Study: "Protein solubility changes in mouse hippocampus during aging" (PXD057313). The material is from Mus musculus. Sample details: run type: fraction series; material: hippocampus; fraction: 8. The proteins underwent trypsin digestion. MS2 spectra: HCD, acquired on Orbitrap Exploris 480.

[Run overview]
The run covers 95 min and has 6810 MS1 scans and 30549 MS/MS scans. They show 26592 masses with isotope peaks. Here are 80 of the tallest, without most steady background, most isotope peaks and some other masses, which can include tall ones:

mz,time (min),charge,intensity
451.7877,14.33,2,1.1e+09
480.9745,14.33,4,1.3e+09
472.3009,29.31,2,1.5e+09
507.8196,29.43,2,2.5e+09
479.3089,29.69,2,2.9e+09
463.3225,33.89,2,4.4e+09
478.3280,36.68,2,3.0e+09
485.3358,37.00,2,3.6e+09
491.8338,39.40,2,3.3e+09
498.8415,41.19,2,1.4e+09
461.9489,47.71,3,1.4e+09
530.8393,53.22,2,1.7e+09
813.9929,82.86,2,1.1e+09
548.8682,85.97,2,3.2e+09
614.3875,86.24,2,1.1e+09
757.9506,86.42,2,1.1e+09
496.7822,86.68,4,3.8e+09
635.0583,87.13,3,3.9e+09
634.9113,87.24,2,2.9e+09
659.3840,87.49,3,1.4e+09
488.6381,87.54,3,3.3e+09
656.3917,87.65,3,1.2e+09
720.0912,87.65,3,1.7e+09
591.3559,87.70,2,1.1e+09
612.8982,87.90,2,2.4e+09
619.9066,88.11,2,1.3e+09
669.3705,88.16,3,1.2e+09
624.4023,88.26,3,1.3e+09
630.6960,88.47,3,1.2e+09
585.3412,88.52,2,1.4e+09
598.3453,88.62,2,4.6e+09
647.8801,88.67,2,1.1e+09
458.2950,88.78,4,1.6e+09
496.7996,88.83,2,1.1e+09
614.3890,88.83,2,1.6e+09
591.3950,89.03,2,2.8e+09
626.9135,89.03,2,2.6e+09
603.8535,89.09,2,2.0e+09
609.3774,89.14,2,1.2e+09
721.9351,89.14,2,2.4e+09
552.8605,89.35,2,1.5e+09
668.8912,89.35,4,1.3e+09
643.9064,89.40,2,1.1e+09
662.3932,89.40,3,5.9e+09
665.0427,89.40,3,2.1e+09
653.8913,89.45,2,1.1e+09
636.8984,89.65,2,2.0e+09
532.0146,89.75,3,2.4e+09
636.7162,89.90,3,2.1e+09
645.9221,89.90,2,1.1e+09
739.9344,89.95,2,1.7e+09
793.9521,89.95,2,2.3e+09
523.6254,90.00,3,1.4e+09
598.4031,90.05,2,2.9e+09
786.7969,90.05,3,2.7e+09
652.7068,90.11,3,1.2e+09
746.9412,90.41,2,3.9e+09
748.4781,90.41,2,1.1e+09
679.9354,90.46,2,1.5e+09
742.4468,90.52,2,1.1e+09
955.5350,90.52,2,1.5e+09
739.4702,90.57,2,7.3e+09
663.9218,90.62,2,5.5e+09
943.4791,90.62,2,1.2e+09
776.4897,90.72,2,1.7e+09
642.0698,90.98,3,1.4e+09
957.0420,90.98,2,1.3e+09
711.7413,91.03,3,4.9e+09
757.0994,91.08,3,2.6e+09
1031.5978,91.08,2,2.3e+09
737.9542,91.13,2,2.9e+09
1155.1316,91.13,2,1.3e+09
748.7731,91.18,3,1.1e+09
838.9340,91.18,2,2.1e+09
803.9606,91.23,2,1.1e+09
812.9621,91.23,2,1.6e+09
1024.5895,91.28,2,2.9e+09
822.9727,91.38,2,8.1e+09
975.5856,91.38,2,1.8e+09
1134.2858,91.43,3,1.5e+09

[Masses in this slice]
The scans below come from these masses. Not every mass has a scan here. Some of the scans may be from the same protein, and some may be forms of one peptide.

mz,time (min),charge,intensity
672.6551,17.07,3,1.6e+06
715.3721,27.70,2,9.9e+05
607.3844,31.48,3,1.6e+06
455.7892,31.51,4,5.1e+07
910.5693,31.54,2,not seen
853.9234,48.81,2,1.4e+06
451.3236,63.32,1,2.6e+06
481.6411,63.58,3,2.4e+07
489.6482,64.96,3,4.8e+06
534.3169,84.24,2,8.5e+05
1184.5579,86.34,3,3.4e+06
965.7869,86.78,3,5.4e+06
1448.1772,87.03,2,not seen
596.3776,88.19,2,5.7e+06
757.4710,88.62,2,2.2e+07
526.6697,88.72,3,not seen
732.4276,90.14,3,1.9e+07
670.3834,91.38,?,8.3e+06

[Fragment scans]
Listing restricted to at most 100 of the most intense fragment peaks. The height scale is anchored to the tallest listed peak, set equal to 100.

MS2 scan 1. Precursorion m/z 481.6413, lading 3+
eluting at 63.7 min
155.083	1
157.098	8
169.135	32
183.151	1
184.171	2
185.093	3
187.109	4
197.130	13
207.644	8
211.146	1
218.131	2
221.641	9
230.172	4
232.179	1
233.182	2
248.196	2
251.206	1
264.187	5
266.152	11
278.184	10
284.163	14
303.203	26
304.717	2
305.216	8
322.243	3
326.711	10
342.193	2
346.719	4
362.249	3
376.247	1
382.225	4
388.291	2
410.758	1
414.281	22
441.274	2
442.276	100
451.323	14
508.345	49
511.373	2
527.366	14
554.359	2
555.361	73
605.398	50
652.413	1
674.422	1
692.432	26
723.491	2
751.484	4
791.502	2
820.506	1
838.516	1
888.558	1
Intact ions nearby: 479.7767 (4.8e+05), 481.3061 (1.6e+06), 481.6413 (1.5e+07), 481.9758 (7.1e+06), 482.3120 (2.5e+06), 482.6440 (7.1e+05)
Ions assigned:
442.276 b1
555.361 b2
605.398 y3
508.345 y2
169.135 internal PV-CO
692.432 y4
303.203 y3++
414.281 a1
527.366 a2
284.163 internal PVS
451.323 y1
197.130 internal PV
266.152 internal PVS-H2O
326.711 b3++
278.184 b2++
221.641 b1++
305.216 whole tag
157.098 internal SP-CO
346.719 y4++
751.484 b4
187.109 internal VS
185.093 internal SP
791.502 y5
723.491 a4
376.247 b4++
820.506 b5-H2O
674.422 y4-H2O
652.413 b3
155.083 internal PG
183.151 internal LP-CO
211.146 internal LP
888.558 y6
410.758 b5-H2O++
838.516 b5
Best hit: (+304.21)-HLPVSPGK(+304.21)
Est. probability: 99%
From: Ankyrin-2 (Ank2, Q8C8R3)

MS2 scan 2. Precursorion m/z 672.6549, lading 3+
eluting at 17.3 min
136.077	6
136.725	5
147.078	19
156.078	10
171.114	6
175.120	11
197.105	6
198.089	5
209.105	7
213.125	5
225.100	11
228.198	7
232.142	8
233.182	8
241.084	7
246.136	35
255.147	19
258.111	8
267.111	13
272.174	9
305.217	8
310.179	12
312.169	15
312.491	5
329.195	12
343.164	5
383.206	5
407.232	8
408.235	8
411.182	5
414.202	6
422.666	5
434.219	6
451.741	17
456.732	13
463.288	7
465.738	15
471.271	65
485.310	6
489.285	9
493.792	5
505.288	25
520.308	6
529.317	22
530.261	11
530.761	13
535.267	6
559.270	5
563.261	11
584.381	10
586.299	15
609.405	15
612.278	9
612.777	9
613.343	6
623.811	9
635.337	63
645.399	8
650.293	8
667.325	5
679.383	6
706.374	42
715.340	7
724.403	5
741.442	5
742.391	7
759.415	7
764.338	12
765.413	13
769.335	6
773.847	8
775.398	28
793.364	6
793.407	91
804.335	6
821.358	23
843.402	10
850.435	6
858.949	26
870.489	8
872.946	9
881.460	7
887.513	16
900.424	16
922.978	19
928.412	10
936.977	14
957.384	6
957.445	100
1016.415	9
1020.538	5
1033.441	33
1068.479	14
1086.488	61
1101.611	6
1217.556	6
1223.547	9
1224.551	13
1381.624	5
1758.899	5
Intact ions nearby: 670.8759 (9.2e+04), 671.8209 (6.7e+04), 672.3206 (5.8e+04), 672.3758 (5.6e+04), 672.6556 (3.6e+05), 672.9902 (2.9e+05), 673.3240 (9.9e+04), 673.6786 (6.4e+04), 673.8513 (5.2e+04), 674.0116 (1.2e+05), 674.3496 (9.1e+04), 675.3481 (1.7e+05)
Ions assigned:
957.445 y11
793.407 b6
471.271 y5
635.337 b4
1086.488 y12
706.374 b5
775.398 b6-H2O
255.147 y2-NH3
900.424 y10
586.299 y6
312.169 y3-NH3
465.738 b7++
1068.479 y12-H2O
456.732 b7-H2O++
530.761 b8++ isotope
765.413 a6
267.111 internal HE
329.195 y3
764.338 b14-H2O++
175.120 y1
530.261 b8++
225.100 internal SH
843.402 y9
612.777 y13++ isotope
612.278 y13++
272.174 y2
1223.547 y13
305.217 whole tag
258.111 internal GAE
463.288 b2
715.340 y7
520.308 b3
197.105 internal SH-CO
383.206 y4-NH3
1381.624 y15
Best hit: (+304.21)-SAGDASHEGGGAEDAAGPR
Est. probability: 99%
From: Formin-2 (Fmn2, Q9JL04)

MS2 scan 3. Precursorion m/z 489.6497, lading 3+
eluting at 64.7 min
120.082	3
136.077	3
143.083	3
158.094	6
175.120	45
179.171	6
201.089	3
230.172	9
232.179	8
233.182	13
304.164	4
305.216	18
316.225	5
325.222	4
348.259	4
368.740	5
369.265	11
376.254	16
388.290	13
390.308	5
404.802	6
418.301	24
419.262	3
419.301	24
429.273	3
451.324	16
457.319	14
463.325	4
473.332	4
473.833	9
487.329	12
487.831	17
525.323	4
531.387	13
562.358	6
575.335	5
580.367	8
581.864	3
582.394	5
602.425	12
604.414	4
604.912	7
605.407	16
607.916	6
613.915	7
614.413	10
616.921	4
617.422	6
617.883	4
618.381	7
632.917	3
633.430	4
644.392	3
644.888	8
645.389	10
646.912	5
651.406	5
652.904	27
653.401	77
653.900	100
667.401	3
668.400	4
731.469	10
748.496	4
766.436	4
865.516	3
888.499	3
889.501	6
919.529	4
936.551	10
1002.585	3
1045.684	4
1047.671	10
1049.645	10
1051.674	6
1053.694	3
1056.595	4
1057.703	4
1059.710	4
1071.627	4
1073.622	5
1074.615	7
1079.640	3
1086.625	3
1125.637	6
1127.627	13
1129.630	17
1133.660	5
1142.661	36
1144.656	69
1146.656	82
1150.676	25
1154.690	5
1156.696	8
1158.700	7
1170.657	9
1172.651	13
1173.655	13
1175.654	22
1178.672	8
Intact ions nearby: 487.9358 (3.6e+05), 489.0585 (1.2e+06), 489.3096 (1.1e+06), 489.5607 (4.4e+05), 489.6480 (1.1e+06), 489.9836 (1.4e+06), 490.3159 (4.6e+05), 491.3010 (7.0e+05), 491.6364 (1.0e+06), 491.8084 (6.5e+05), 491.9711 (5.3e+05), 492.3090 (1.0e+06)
Ions assigned:
175.120 y1
418.301 b1
305.216 whole tag
531.387 b2
602.425 b3
1049.645 y6
731.469 b4
936.551 y5
158.094 y1-NH3
390.308 a1
368.740 y3++
582.394 b5++
646.912 b6++
304.164 y2
525.323 y6++
919.529 y5-NH3
865.516 y4
Best hit: (+304.21)-LLAEK(+304.21)ER
Est. probability: 90%
From: Prelamin-A/C (Lmna, P48678) (or a close relative)

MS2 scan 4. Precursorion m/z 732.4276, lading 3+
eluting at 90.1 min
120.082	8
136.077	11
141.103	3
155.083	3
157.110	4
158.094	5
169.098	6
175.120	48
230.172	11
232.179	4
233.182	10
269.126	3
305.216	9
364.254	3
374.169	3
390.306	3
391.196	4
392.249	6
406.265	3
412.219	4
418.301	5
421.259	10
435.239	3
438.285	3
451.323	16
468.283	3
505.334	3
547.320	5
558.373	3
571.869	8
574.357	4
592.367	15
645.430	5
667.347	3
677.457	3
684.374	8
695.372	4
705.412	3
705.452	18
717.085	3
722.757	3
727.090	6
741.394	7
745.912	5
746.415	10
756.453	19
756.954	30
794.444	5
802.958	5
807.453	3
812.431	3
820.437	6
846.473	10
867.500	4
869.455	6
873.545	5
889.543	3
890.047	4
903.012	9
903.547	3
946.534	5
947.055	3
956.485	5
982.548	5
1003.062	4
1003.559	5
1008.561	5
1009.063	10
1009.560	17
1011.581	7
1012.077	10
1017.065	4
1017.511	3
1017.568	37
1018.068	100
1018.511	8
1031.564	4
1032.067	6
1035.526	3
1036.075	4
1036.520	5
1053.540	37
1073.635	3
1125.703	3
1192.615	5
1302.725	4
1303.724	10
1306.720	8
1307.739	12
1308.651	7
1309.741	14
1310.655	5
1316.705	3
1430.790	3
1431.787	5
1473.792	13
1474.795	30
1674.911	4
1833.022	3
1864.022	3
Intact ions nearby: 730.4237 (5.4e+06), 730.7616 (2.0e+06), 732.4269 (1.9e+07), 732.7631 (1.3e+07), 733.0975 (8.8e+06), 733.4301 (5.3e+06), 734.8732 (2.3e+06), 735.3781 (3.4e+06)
Ions assigned:
175.120 y1
1053.540 y11
756.954 b13++ isotope
756.453 b13++
705.452 b4
592.367 b3
1473.792 y15-NH3
305.216 whole tag
571.869 b8++
684.374 y6
741.394 y7
392.249 b1
869.455 y9
956.485 y10
1036.520 y11-NH3
873.545 b6
158.094 y1-NH3
745.912 y15++
1192.615 y12-NH3
574.357 b3-H2O
391.196 y3
157.110 y1-H2O
374.169 y3-NH3
1035.526 y11-H2O
677.457 a4
364.254 a1
812.431 y8
1125.703 b8-NH3
505.334 b2
438.285 internal PALR
667.347 y6-NH3
Best hit: (+304.21)-SLSLPALRPSGAGPPVSER
Est. probability: 99%
From: Pleckstrin homology domain-containing family G member 5 (Plekhg5, Q66T02)

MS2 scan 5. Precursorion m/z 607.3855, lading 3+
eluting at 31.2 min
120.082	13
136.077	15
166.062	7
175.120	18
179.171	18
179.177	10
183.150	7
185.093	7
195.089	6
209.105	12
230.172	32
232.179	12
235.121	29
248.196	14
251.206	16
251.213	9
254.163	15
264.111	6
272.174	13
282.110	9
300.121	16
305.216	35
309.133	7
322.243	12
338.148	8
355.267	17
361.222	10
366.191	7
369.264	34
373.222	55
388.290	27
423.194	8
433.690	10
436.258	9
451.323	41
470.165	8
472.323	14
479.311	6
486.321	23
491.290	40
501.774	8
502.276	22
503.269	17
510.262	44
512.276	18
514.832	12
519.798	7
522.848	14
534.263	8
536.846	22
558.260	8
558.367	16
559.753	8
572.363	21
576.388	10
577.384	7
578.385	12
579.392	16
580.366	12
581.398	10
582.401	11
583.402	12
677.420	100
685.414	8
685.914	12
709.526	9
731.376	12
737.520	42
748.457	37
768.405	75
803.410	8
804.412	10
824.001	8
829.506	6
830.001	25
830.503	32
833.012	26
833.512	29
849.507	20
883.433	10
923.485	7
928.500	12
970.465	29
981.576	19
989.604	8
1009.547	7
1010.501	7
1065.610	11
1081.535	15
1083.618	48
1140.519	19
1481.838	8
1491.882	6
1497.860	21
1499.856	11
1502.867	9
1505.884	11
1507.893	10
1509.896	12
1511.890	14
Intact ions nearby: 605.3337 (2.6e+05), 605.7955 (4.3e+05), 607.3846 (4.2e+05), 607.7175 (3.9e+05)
Ions assigned:
677.420 y3
1083.618 y7
737.520 b1
451.323 y1
748.457 y4
305.216 whole tag
369.264 b1++
486.321 b3++
536.846 b4++
572.363 b5++
849.507 y5
685.914 b7++ isotope
580.366 y2
1065.610 y7-H2O
709.526 a1
685.414 b7++
Best hit: (+304.21)-K(+304.21)PHTAPEK(+304.21)
Est. probability: 99%
From: Ankyrin-2 (Ank2, Q8C8R3)

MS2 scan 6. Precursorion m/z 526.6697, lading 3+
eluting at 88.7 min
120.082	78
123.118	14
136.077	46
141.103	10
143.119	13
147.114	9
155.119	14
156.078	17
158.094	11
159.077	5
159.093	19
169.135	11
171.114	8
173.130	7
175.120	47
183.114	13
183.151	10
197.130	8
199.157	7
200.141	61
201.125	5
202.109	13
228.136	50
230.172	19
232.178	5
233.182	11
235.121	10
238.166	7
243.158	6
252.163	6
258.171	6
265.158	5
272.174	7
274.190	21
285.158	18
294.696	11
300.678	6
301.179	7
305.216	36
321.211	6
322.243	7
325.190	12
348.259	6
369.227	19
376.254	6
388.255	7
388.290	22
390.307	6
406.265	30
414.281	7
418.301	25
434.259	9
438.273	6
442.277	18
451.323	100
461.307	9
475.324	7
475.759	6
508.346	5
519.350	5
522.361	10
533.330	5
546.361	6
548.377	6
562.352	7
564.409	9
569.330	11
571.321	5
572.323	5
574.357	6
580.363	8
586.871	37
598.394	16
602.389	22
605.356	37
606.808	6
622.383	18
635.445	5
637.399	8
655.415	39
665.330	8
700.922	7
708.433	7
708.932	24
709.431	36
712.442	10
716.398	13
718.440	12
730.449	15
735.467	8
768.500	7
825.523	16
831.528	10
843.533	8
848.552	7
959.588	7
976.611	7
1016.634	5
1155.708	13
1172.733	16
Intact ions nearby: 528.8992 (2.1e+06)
Ions assigned:
175.120 y1
605.356 y5-NH3
586.871 y10++
305.216 whole tag
406.265 b1
602.389 b3
369.227 y3
622.383 y5
825.523 b5-H2O
1172.733 y10
730.449 b4
1155.708 y10-NH3
718.440 y6-NH3
325.190 internal PVQ
158.094 y1-NH3
831.528 y7-NH3
712.442 b4-H2O
735.467 y6
843.533 b5
959.588 y8-NH3
976.611 y8
272.174 y2
475.324 a2
848.552 y7
438.273 internal PVQL
Best hit: (+304.21)-TPVQLLPRPPR
Est. probability: 99%
From: Pleckstrin homology domain-containing family G member 5 (Plekhg5, Q66T02)

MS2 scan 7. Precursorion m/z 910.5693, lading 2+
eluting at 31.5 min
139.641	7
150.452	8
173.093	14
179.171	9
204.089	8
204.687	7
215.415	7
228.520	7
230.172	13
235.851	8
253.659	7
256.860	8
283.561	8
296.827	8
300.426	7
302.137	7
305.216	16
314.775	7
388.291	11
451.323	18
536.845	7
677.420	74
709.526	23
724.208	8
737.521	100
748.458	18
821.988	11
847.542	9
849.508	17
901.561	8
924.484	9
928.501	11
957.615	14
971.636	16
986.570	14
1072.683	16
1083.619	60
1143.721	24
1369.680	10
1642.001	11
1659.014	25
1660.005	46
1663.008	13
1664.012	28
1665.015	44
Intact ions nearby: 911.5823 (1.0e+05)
The same neutral mass as scan 5, at another charge and at about the same time. Shared peaks include that scan's b1, b4++, y1, y3, y4, y5 and y7.
Ions assigned:
737.521 b1
677.420 y3
1083.619 y7
1143.721 b5
709.526 a1
748.458 y4
451.323 y1
849.508 y5
1072.683 b4
305.216 whole tag
971.636 b3
986.570 y6
173.093 internal TA
901.561 prec-H2O++
536.845 b4++
Best hit: (+304.21)-K(+304.21)PHTAPEK(+304.21)
Est. probability: 99%
From: Ankyrin-2 (Ank2, Q8C8R3)

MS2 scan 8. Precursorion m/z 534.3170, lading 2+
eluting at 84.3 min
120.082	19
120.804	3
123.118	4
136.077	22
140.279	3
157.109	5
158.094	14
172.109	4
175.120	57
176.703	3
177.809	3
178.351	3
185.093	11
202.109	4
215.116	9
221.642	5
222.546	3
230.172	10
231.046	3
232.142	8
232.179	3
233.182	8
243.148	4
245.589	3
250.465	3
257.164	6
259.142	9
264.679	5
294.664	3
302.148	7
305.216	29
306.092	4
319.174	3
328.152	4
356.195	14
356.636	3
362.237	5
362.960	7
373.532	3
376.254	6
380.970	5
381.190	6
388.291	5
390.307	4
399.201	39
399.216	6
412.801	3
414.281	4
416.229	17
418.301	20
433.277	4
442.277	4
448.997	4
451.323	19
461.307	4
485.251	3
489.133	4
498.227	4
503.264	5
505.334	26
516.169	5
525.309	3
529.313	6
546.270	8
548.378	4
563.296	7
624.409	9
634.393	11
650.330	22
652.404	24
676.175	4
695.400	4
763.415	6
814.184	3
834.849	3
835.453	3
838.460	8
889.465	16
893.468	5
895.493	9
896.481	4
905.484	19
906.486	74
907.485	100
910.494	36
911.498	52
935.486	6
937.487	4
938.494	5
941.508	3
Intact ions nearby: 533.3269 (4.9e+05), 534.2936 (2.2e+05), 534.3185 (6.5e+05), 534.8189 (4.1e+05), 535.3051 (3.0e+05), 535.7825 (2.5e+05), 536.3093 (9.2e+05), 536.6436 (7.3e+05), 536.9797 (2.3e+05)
Ions assigned:
175.120 y1
399.201 y4-NH3
305.216 whole tag
505.334 b2
652.404 b3
650.330 y6
418.301 b1
120.082 imm F
416.229 y4
158.094 y1-NH3
634.393 b3-H2O
215.116 y2-NH3
624.409 a3
546.270 y5-NH3
232.142 y2
302.148 y3-NH3
563.296 y5
157.109 y1-H2O
390.307 a1
319.174 y3
525.309 prec-H2O++
Best hit: (+304.21)-LSFPSGR
Est. probability: 99%
From: Synaptojanin-2 (Synj2, Q9D2G5)

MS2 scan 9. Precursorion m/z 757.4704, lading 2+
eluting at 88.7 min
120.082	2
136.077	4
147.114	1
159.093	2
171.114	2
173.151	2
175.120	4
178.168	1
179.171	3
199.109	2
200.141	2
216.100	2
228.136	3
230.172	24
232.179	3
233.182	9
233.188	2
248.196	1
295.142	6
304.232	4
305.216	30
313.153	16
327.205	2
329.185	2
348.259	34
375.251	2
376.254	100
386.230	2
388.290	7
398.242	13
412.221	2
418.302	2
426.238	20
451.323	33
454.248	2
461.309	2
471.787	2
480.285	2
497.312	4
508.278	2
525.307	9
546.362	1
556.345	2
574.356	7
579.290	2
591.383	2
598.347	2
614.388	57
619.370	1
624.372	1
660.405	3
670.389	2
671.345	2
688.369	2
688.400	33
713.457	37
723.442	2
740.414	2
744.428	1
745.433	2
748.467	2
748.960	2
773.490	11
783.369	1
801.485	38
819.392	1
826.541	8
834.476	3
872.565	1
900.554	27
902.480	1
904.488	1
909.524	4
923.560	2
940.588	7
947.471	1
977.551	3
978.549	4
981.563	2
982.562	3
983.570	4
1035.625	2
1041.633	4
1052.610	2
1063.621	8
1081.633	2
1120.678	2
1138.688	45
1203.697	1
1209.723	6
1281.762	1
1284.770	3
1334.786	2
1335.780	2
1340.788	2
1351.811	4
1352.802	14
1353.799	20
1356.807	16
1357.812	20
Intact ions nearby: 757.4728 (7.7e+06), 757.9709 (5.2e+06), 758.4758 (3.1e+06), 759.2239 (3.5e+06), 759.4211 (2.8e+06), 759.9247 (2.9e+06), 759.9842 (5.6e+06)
Ions assigned:
376.254 b1
614.388 y2
1138.688 y7
801.485 b5
713.457 y3
348.259 a1
451.323 y1
688.400 b4
305.216 whole tag
900.554 b6
426.238 internal PTNI
313.153 internal PTN
773.490 a5
525.307 internal PTNIV
826.541 y4
1063.621 b7
574.356 b3
940.588 y5
295.142 internal PTN-H2O
136.077 imm Y
1041.633 y6
660.405 a4
228.136 internal NI
748.467 prec-H2O++
329.185 internal TNI
200.141 internal NI-CO
171.114 internal PT-CO
327.205 internal NIV
748.960 prec-NH3++
1120.678 y7-H2O
923.560 y5-NH3
1035.625 a7
688.369 internal PTNIVY
199.109 internal PT
670.389 b4-H2O
216.100 internal TN
556.345 b3-H2O
546.362 a3
872.565 a6
Best hit: (+304.21)-APTNIVYK(+304.21)
Est. probability: 99%
From: Replication protein A 32 kDa subunit (Rpa2, Q62193)

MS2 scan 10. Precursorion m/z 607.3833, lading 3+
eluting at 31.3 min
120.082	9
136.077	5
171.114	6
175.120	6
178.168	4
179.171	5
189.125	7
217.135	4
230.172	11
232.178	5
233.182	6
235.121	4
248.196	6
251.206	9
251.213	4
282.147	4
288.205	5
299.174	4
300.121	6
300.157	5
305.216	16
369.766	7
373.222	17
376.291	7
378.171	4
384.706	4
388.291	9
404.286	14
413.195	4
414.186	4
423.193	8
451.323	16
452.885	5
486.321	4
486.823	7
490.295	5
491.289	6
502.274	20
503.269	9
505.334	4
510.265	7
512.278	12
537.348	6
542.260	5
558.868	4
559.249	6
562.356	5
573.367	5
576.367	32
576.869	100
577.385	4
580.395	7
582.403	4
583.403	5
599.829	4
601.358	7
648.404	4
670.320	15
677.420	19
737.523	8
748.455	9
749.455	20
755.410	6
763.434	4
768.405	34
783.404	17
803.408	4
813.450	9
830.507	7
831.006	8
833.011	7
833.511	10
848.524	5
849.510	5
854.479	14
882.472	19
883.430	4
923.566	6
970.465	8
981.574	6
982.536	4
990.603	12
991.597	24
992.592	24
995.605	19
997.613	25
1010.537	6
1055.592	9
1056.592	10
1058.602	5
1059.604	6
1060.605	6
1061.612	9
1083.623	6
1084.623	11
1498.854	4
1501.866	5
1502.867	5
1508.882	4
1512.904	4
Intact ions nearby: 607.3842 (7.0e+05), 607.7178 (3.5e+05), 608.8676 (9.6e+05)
Same neutral mass as scan 7, at another charge and at about the same time. The peaks in common include that scan's b1, y1, y3, y4, y5 and y7.
Ions assigned:
677.420 y3
451.323 y1
305.216 whole tag
748.455 y4
737.523 b1
1083.623 y7
849.510 y5
562.356 y2-H2O
486.321 b3++
Best hit: (+304.21)-K(+304.21)PHTAPEK(+304.21)
Est. probability: 90%
From: Ankyrin-2 (Ank2, Q8C8R3)

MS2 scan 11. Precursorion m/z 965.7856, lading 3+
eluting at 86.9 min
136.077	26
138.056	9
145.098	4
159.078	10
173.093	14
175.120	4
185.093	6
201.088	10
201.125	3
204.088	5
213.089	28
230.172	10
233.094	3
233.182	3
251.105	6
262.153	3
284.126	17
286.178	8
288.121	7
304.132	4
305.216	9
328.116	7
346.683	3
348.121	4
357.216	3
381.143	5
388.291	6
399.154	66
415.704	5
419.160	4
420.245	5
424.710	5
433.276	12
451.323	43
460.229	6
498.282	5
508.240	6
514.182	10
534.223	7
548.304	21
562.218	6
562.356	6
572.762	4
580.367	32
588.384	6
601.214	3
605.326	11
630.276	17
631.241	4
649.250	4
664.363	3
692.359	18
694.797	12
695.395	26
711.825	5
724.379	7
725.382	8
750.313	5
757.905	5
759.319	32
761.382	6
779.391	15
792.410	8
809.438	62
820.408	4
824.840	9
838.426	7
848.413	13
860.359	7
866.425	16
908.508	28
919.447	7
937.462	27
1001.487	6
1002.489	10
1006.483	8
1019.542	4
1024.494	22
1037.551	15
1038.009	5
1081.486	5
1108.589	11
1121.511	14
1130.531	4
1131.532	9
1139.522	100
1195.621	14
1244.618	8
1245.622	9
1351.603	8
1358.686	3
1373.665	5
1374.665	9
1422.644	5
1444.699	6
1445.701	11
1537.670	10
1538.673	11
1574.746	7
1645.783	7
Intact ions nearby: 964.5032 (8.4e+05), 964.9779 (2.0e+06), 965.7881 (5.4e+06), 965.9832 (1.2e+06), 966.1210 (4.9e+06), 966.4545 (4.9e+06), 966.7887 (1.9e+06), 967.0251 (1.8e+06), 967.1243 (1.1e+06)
Ions assigned:
1139.522 b9
399.154 internal DPDA
809.438 y4
451.323 y1
580.367 y2
908.508 y5
213.089 internal DP
937.462 b7
136.077 imm Y
695.395 y3
1024.494 b8
548.304 b2
692.359 b4
284.126 internal PDA
866.425 b6
779.391 b5
1037.551 y6
1195.621 y8
173.093 internal AE-CO
1121.511 b9-H2O
848.413 b6-H2O
433.276 b1
605.326 b3
1108.589 y7
1538.673 b13 isotope
1537.670 b13
201.088 internal AE
159.078 internal SA
305.216 whole tag
792.410 y4-NH3
1351.603 b11
1006.483 b8-H2O
919.447 b7-H2O
328.116 internal DPD
288.121 internal SAE
838.426 a6
251.105 internal YS
562.218 internal PDADY
562.356 y2-H2O
185.093 internal DP-CO
761.382 b5-H2O
1422.644 b12
1019.542 y6-H2O
649.250 internal PDADYS
1358.686 y9
233.094 internal YS-H2O
664.363 a4
Best hit: (+304.21)-QDGSSSASDPDADYSAEVNDEK(+304.21)
Est. probability: 99%
From: Ankyrin-2 (Ank2, Q8C8R3)

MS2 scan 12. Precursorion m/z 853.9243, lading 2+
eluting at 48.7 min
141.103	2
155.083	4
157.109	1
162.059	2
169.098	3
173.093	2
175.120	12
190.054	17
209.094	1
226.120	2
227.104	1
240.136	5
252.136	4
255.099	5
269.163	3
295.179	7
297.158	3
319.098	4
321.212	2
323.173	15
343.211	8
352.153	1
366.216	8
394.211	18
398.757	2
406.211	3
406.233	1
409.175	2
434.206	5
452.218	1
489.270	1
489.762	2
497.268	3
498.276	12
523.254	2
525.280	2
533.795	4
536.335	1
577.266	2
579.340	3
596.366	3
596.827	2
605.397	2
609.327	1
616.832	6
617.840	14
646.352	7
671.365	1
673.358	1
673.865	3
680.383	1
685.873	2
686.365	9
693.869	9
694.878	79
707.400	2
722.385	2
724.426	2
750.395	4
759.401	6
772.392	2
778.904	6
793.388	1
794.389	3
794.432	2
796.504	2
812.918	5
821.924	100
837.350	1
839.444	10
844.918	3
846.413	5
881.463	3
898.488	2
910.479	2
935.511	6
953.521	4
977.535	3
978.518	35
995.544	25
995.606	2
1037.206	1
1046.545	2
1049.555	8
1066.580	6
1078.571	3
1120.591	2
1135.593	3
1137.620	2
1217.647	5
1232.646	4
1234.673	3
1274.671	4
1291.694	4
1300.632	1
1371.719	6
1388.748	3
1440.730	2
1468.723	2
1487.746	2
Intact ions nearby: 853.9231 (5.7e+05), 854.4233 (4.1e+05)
Ions assigned:
821.924 prec-CH4SO++
694.878 y15++
978.518 y10-NH3
995.544 y10
394.211 internal PGPAA
190.054 b1
323.173 internal PGPA
617.840 y13++
175.120 y1
498.276 y10++
686.365 y15-NH3++
1049.555 y11-NH3
343.211 y3
646.352 y14++
759.401 y16++
1066.580 y11
1371.719 y15-NH3
240.136 internal PAA
255.099 b2-CH4SO
1217.647 y13-NH3
533.795 y11++
155.083 internal PG
252.136 internal PGP
750.395 y16-H2O++
1274.671 y14-NH3
319.098 b2
1291.694 y14
1388.748 y15
297.158 internal GPAA
596.366 y5
1234.673 y13
977.535 y10-H2O
881.463 y9-NH3
579.340 y5-NH3
169.098 internal PA
844.918 prec-H2O++
489.762 y10-NH3++
1120.591 y12-NH3
141.103 internal PA-CO
226.120 internal GPA
577.266 b6-CH4SO
707.400 y7-NH3
898.488 y9
724.426 y7
1468.723 b16-CH4SO
794.432 y8-NH3
162.059 a1
685.873 y15-H2O++
525.280 y11-NH3++
1137.620 y12
409.175 b4-CH4SO
1300.632 b14-CH4SO
209.094 internal EP-H2O
406.233 y8++
609.327 y13-NH3++
227.104 internal EP
157.109 y1-H2O
489.270 y10-H2O++
352.153 b3-CH4SO
Best hit: (+42.01)-M(+15.99)EPGPAAPSSGAPRPAR
Est. probability: 99%
From: Solute carrier family 12, member 2 (Slc12a2, E9QM38)

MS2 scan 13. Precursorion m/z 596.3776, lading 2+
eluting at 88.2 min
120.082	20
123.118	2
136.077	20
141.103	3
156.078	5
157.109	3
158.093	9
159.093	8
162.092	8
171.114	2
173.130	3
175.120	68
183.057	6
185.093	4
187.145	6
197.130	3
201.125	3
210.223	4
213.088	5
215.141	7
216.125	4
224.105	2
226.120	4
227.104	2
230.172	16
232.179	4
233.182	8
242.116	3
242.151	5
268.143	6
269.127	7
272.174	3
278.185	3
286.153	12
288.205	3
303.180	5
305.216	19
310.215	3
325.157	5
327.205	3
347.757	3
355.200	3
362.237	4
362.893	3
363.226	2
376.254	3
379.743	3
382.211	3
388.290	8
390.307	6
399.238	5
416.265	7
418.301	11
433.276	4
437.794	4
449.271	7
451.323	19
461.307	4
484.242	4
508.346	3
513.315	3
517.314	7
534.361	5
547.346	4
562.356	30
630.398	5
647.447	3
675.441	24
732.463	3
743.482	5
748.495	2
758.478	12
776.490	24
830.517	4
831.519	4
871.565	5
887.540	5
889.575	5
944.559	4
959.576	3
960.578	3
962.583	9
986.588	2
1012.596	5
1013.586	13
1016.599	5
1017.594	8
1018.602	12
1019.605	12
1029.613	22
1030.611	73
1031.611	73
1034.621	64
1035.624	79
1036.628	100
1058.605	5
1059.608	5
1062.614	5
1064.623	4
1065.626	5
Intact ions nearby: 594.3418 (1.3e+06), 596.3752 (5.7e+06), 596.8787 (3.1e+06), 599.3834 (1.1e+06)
Ions assigned:
175.120 y1
562.356 b3
776.490 b5
675.441 b4
305.216 whole tag
286.153 y2-NH3
758.478 b5-H2O
158.093 y1-NH3
449.271 b2
517.314 y4
416.265 y3
889.575 b6
399.238 y3-NH3
534.361 a3
630.398 y5
871.565 b6-H2O
303.180 y2
743.482 y6
831.519 y7 isotope
830.517 y7
362.237 b1
647.447 a4
157.109 y1-H2O
748.495 a5
Best hit: (+304.21)-GSLLTLQR
Est. probability: 99%
From: Aspartyl/asparaginyl beta-hydroxylase (Asph, Q8BSY0)

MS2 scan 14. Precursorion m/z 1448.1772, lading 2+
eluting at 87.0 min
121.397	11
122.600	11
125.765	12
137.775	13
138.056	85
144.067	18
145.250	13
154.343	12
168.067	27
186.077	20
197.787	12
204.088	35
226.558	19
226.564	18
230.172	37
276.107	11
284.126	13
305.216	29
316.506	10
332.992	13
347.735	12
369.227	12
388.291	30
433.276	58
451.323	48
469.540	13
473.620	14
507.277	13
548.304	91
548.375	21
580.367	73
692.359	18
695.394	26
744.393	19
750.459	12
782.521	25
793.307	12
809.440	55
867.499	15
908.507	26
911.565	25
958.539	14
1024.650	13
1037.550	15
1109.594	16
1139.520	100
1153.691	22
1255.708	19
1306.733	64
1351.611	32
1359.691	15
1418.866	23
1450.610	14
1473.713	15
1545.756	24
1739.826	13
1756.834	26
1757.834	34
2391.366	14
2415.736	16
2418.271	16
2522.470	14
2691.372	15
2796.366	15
Same neutral mass as scan 11, at another charge and at about the same time. Shared peaks include that scan's b9, b11, y1, y2, y3, y4, y5 and y6.
Ions assigned:
1139.520 b9
548.304 b2
580.367 y2
433.276 b1
809.440 y4
451.323 y1
1757.834 y13 isotope
1351.611 b11
305.216 whole tag
1756.834 y13
695.394 y3
908.507 y5
692.359 b4
1473.713 y10
1037.550 y6
284.126 internal PDA
Best hit: (+304.21)-QDGSSSASDPDADYSAEVNDEK(+304.21)
Est. probability: 99%
From: Ankyrin-2 (Ank2, Q8C8R3)

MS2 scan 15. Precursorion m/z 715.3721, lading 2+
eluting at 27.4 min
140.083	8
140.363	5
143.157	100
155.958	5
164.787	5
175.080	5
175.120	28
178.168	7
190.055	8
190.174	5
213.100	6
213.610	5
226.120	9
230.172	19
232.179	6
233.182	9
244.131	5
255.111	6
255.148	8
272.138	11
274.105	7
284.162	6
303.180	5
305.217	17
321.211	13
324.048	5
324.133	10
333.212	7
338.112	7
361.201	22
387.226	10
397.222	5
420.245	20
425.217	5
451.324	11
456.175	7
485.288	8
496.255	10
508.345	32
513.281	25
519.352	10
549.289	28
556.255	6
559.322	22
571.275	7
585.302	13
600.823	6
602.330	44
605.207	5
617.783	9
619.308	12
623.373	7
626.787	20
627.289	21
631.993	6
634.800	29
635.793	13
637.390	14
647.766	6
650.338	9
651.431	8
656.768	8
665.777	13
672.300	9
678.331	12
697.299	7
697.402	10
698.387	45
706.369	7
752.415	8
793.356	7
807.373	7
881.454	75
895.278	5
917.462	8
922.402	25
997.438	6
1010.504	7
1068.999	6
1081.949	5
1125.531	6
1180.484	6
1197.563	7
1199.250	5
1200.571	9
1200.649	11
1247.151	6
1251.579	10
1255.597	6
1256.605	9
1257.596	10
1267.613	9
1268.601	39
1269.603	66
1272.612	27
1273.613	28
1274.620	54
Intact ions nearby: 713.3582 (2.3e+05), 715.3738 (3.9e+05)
Ions assigned:
881.454 y5
508.345 y2
549.289 b2
922.402 b5
420.245 b1
305.217 whole tag
678.331 b3
451.324 y1
650.338 a3
752.415 y4
1010.504 y6
706.369 prec-H2O++
623.373 y3
807.373 b4
Best hit: (+304.21)-DEEEDGK(+304.21)
Est. probability: 99%
From: Solute carrier family 12, member 2 (Slc12a2, E9QM38)

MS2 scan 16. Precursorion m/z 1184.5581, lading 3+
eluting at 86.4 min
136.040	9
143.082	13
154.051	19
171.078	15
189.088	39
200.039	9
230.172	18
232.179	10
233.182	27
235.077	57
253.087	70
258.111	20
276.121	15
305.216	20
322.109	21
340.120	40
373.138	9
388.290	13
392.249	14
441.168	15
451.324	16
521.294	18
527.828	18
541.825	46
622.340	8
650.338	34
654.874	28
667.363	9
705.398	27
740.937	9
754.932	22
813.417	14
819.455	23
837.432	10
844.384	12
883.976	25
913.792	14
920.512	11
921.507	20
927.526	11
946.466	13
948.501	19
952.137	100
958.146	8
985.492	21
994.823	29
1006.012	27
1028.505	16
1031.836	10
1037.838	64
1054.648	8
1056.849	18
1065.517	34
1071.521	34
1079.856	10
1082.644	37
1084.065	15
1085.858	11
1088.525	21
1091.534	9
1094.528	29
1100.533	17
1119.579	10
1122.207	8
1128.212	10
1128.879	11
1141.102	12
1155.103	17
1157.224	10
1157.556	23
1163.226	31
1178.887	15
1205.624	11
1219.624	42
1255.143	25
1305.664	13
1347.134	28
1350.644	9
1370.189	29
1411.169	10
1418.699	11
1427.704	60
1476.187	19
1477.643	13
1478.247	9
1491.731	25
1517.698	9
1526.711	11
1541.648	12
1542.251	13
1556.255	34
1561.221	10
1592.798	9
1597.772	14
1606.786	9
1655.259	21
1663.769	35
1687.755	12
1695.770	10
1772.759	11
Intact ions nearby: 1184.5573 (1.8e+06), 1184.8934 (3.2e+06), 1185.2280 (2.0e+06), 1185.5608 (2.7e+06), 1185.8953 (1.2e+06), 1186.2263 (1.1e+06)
Ions assigned:
253.087 y2
1427.704 b20++
235.077 y2-H2O
541.825 b4++
1219.624 b16++
340.120 y3
189.088 y2-CH4SO
1082.644 b4
1556.255 b22++
650.338 b3
1163.226 prec-CH4SO+++
1370.189 b19++
654.874 b6++
705.398 b7++
1006.012 b12++
883.976 b10++
1491.731 b21++
1255.143 b17++
819.455 b9++
754.932 b8++
322.109 y3-H2O
305.216 whole tag
258.111 internal QE
948.501 b11++
521.294 b2
1155.103 b15++
276.121 y3-CH4SO
1178.887 prec-NH3+++
1084.065 b13++
441.168 y4
1597.772 b23-H2O++
392.249 b1
1305.664 b18++
143.082 internal AA
1541.648 y14
1418.699 b20-H2O++
1119.579 b14++
1606.786 b23++
373.138 internal EDQ
1054.648 a4
622.340 a3
Best hit: (+304.21)-SEEK(+304.21)PETVEEEDRAAEATEDQETSM(+15.99)S
Est. probability: 99%
From: Caytaxin (Atcay, Q8BHE3)

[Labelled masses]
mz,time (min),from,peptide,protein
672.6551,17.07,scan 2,(+304.21)-SAGDASHEGGGAEDAAGPR,Fmn2
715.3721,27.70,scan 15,(+304.21)-DEEEDGK(+304.21),Slc12a2
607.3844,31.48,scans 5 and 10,(+304.21)-K(+304.21)PHTAPEK(+304.21),Ank2
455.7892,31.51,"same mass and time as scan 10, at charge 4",(+304.21)-K(+304.21)PHTAPEK(+304.21),Ank2
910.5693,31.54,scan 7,(+304.21)-K(+304.21)PHTAPEK(+304.21),Ank2
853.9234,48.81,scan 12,(+42.01)-M(+15.99)EPGPAAPSSGAPRPAR,Slc12a2
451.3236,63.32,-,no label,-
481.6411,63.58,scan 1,(+304.21)-HLPVSPGK(+304.21),Ank2
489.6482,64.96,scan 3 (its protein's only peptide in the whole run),(+304.21)-LLAEK(+304.21)ER,Lmna (or a close relative) (rests on one peptide)
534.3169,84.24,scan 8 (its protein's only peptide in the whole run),(+304.21)-LSFPSGR,Synj2 (rests on one peptide)
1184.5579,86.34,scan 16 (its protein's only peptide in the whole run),(+304.21)-SEEK(+304.21)PETVEEEDRAAEATEDQETSM(+15.99)S,Atcay (rests on one peptide)
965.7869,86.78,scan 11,(+304.21)-QDGSSSASDPDADYSAEVNDEK(+304.21),Ank2
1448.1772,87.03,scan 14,(+304.21)-QDGSSSASDPDADYSAEVNDEK(+304.21),Ank2
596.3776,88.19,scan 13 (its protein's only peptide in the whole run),(+304.21)-GSLLTLQR,Asph (rests on one peptide)
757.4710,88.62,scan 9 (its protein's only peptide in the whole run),(+304.21)-APTNIVYK(+304.21),Rpa2 (rests on one peptide)
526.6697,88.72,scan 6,(+304.21)-TPVQLLPRPPR,Plekhg5
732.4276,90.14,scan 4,(+304.21)-SLSLPALRPSGAGPPVSER,Plekhg5
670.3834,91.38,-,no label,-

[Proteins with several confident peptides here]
- Scans 1, 5, 7, 10, 11 and 14: 3 peptides of Ankyrin-2 (Ank2, Q8C8R3). These scans cover residues 1620-1627, 1921-1928 and 2576-2597 of its 3898 residues.
- Scans 4 and 6: 2 peptides of Pleckstrin homology domain-containing family G member 5 (Plekhg5, Q66T02). These scans cover residues 232-250 and 922-932 of its 1073 residues.
- Scans 12 and 15: 2 peptides of Solute carrier family 12, member 2 (Slc12a2, E9QM38). These scans cover residues 1-17 and 971-977 of its 1206 residues.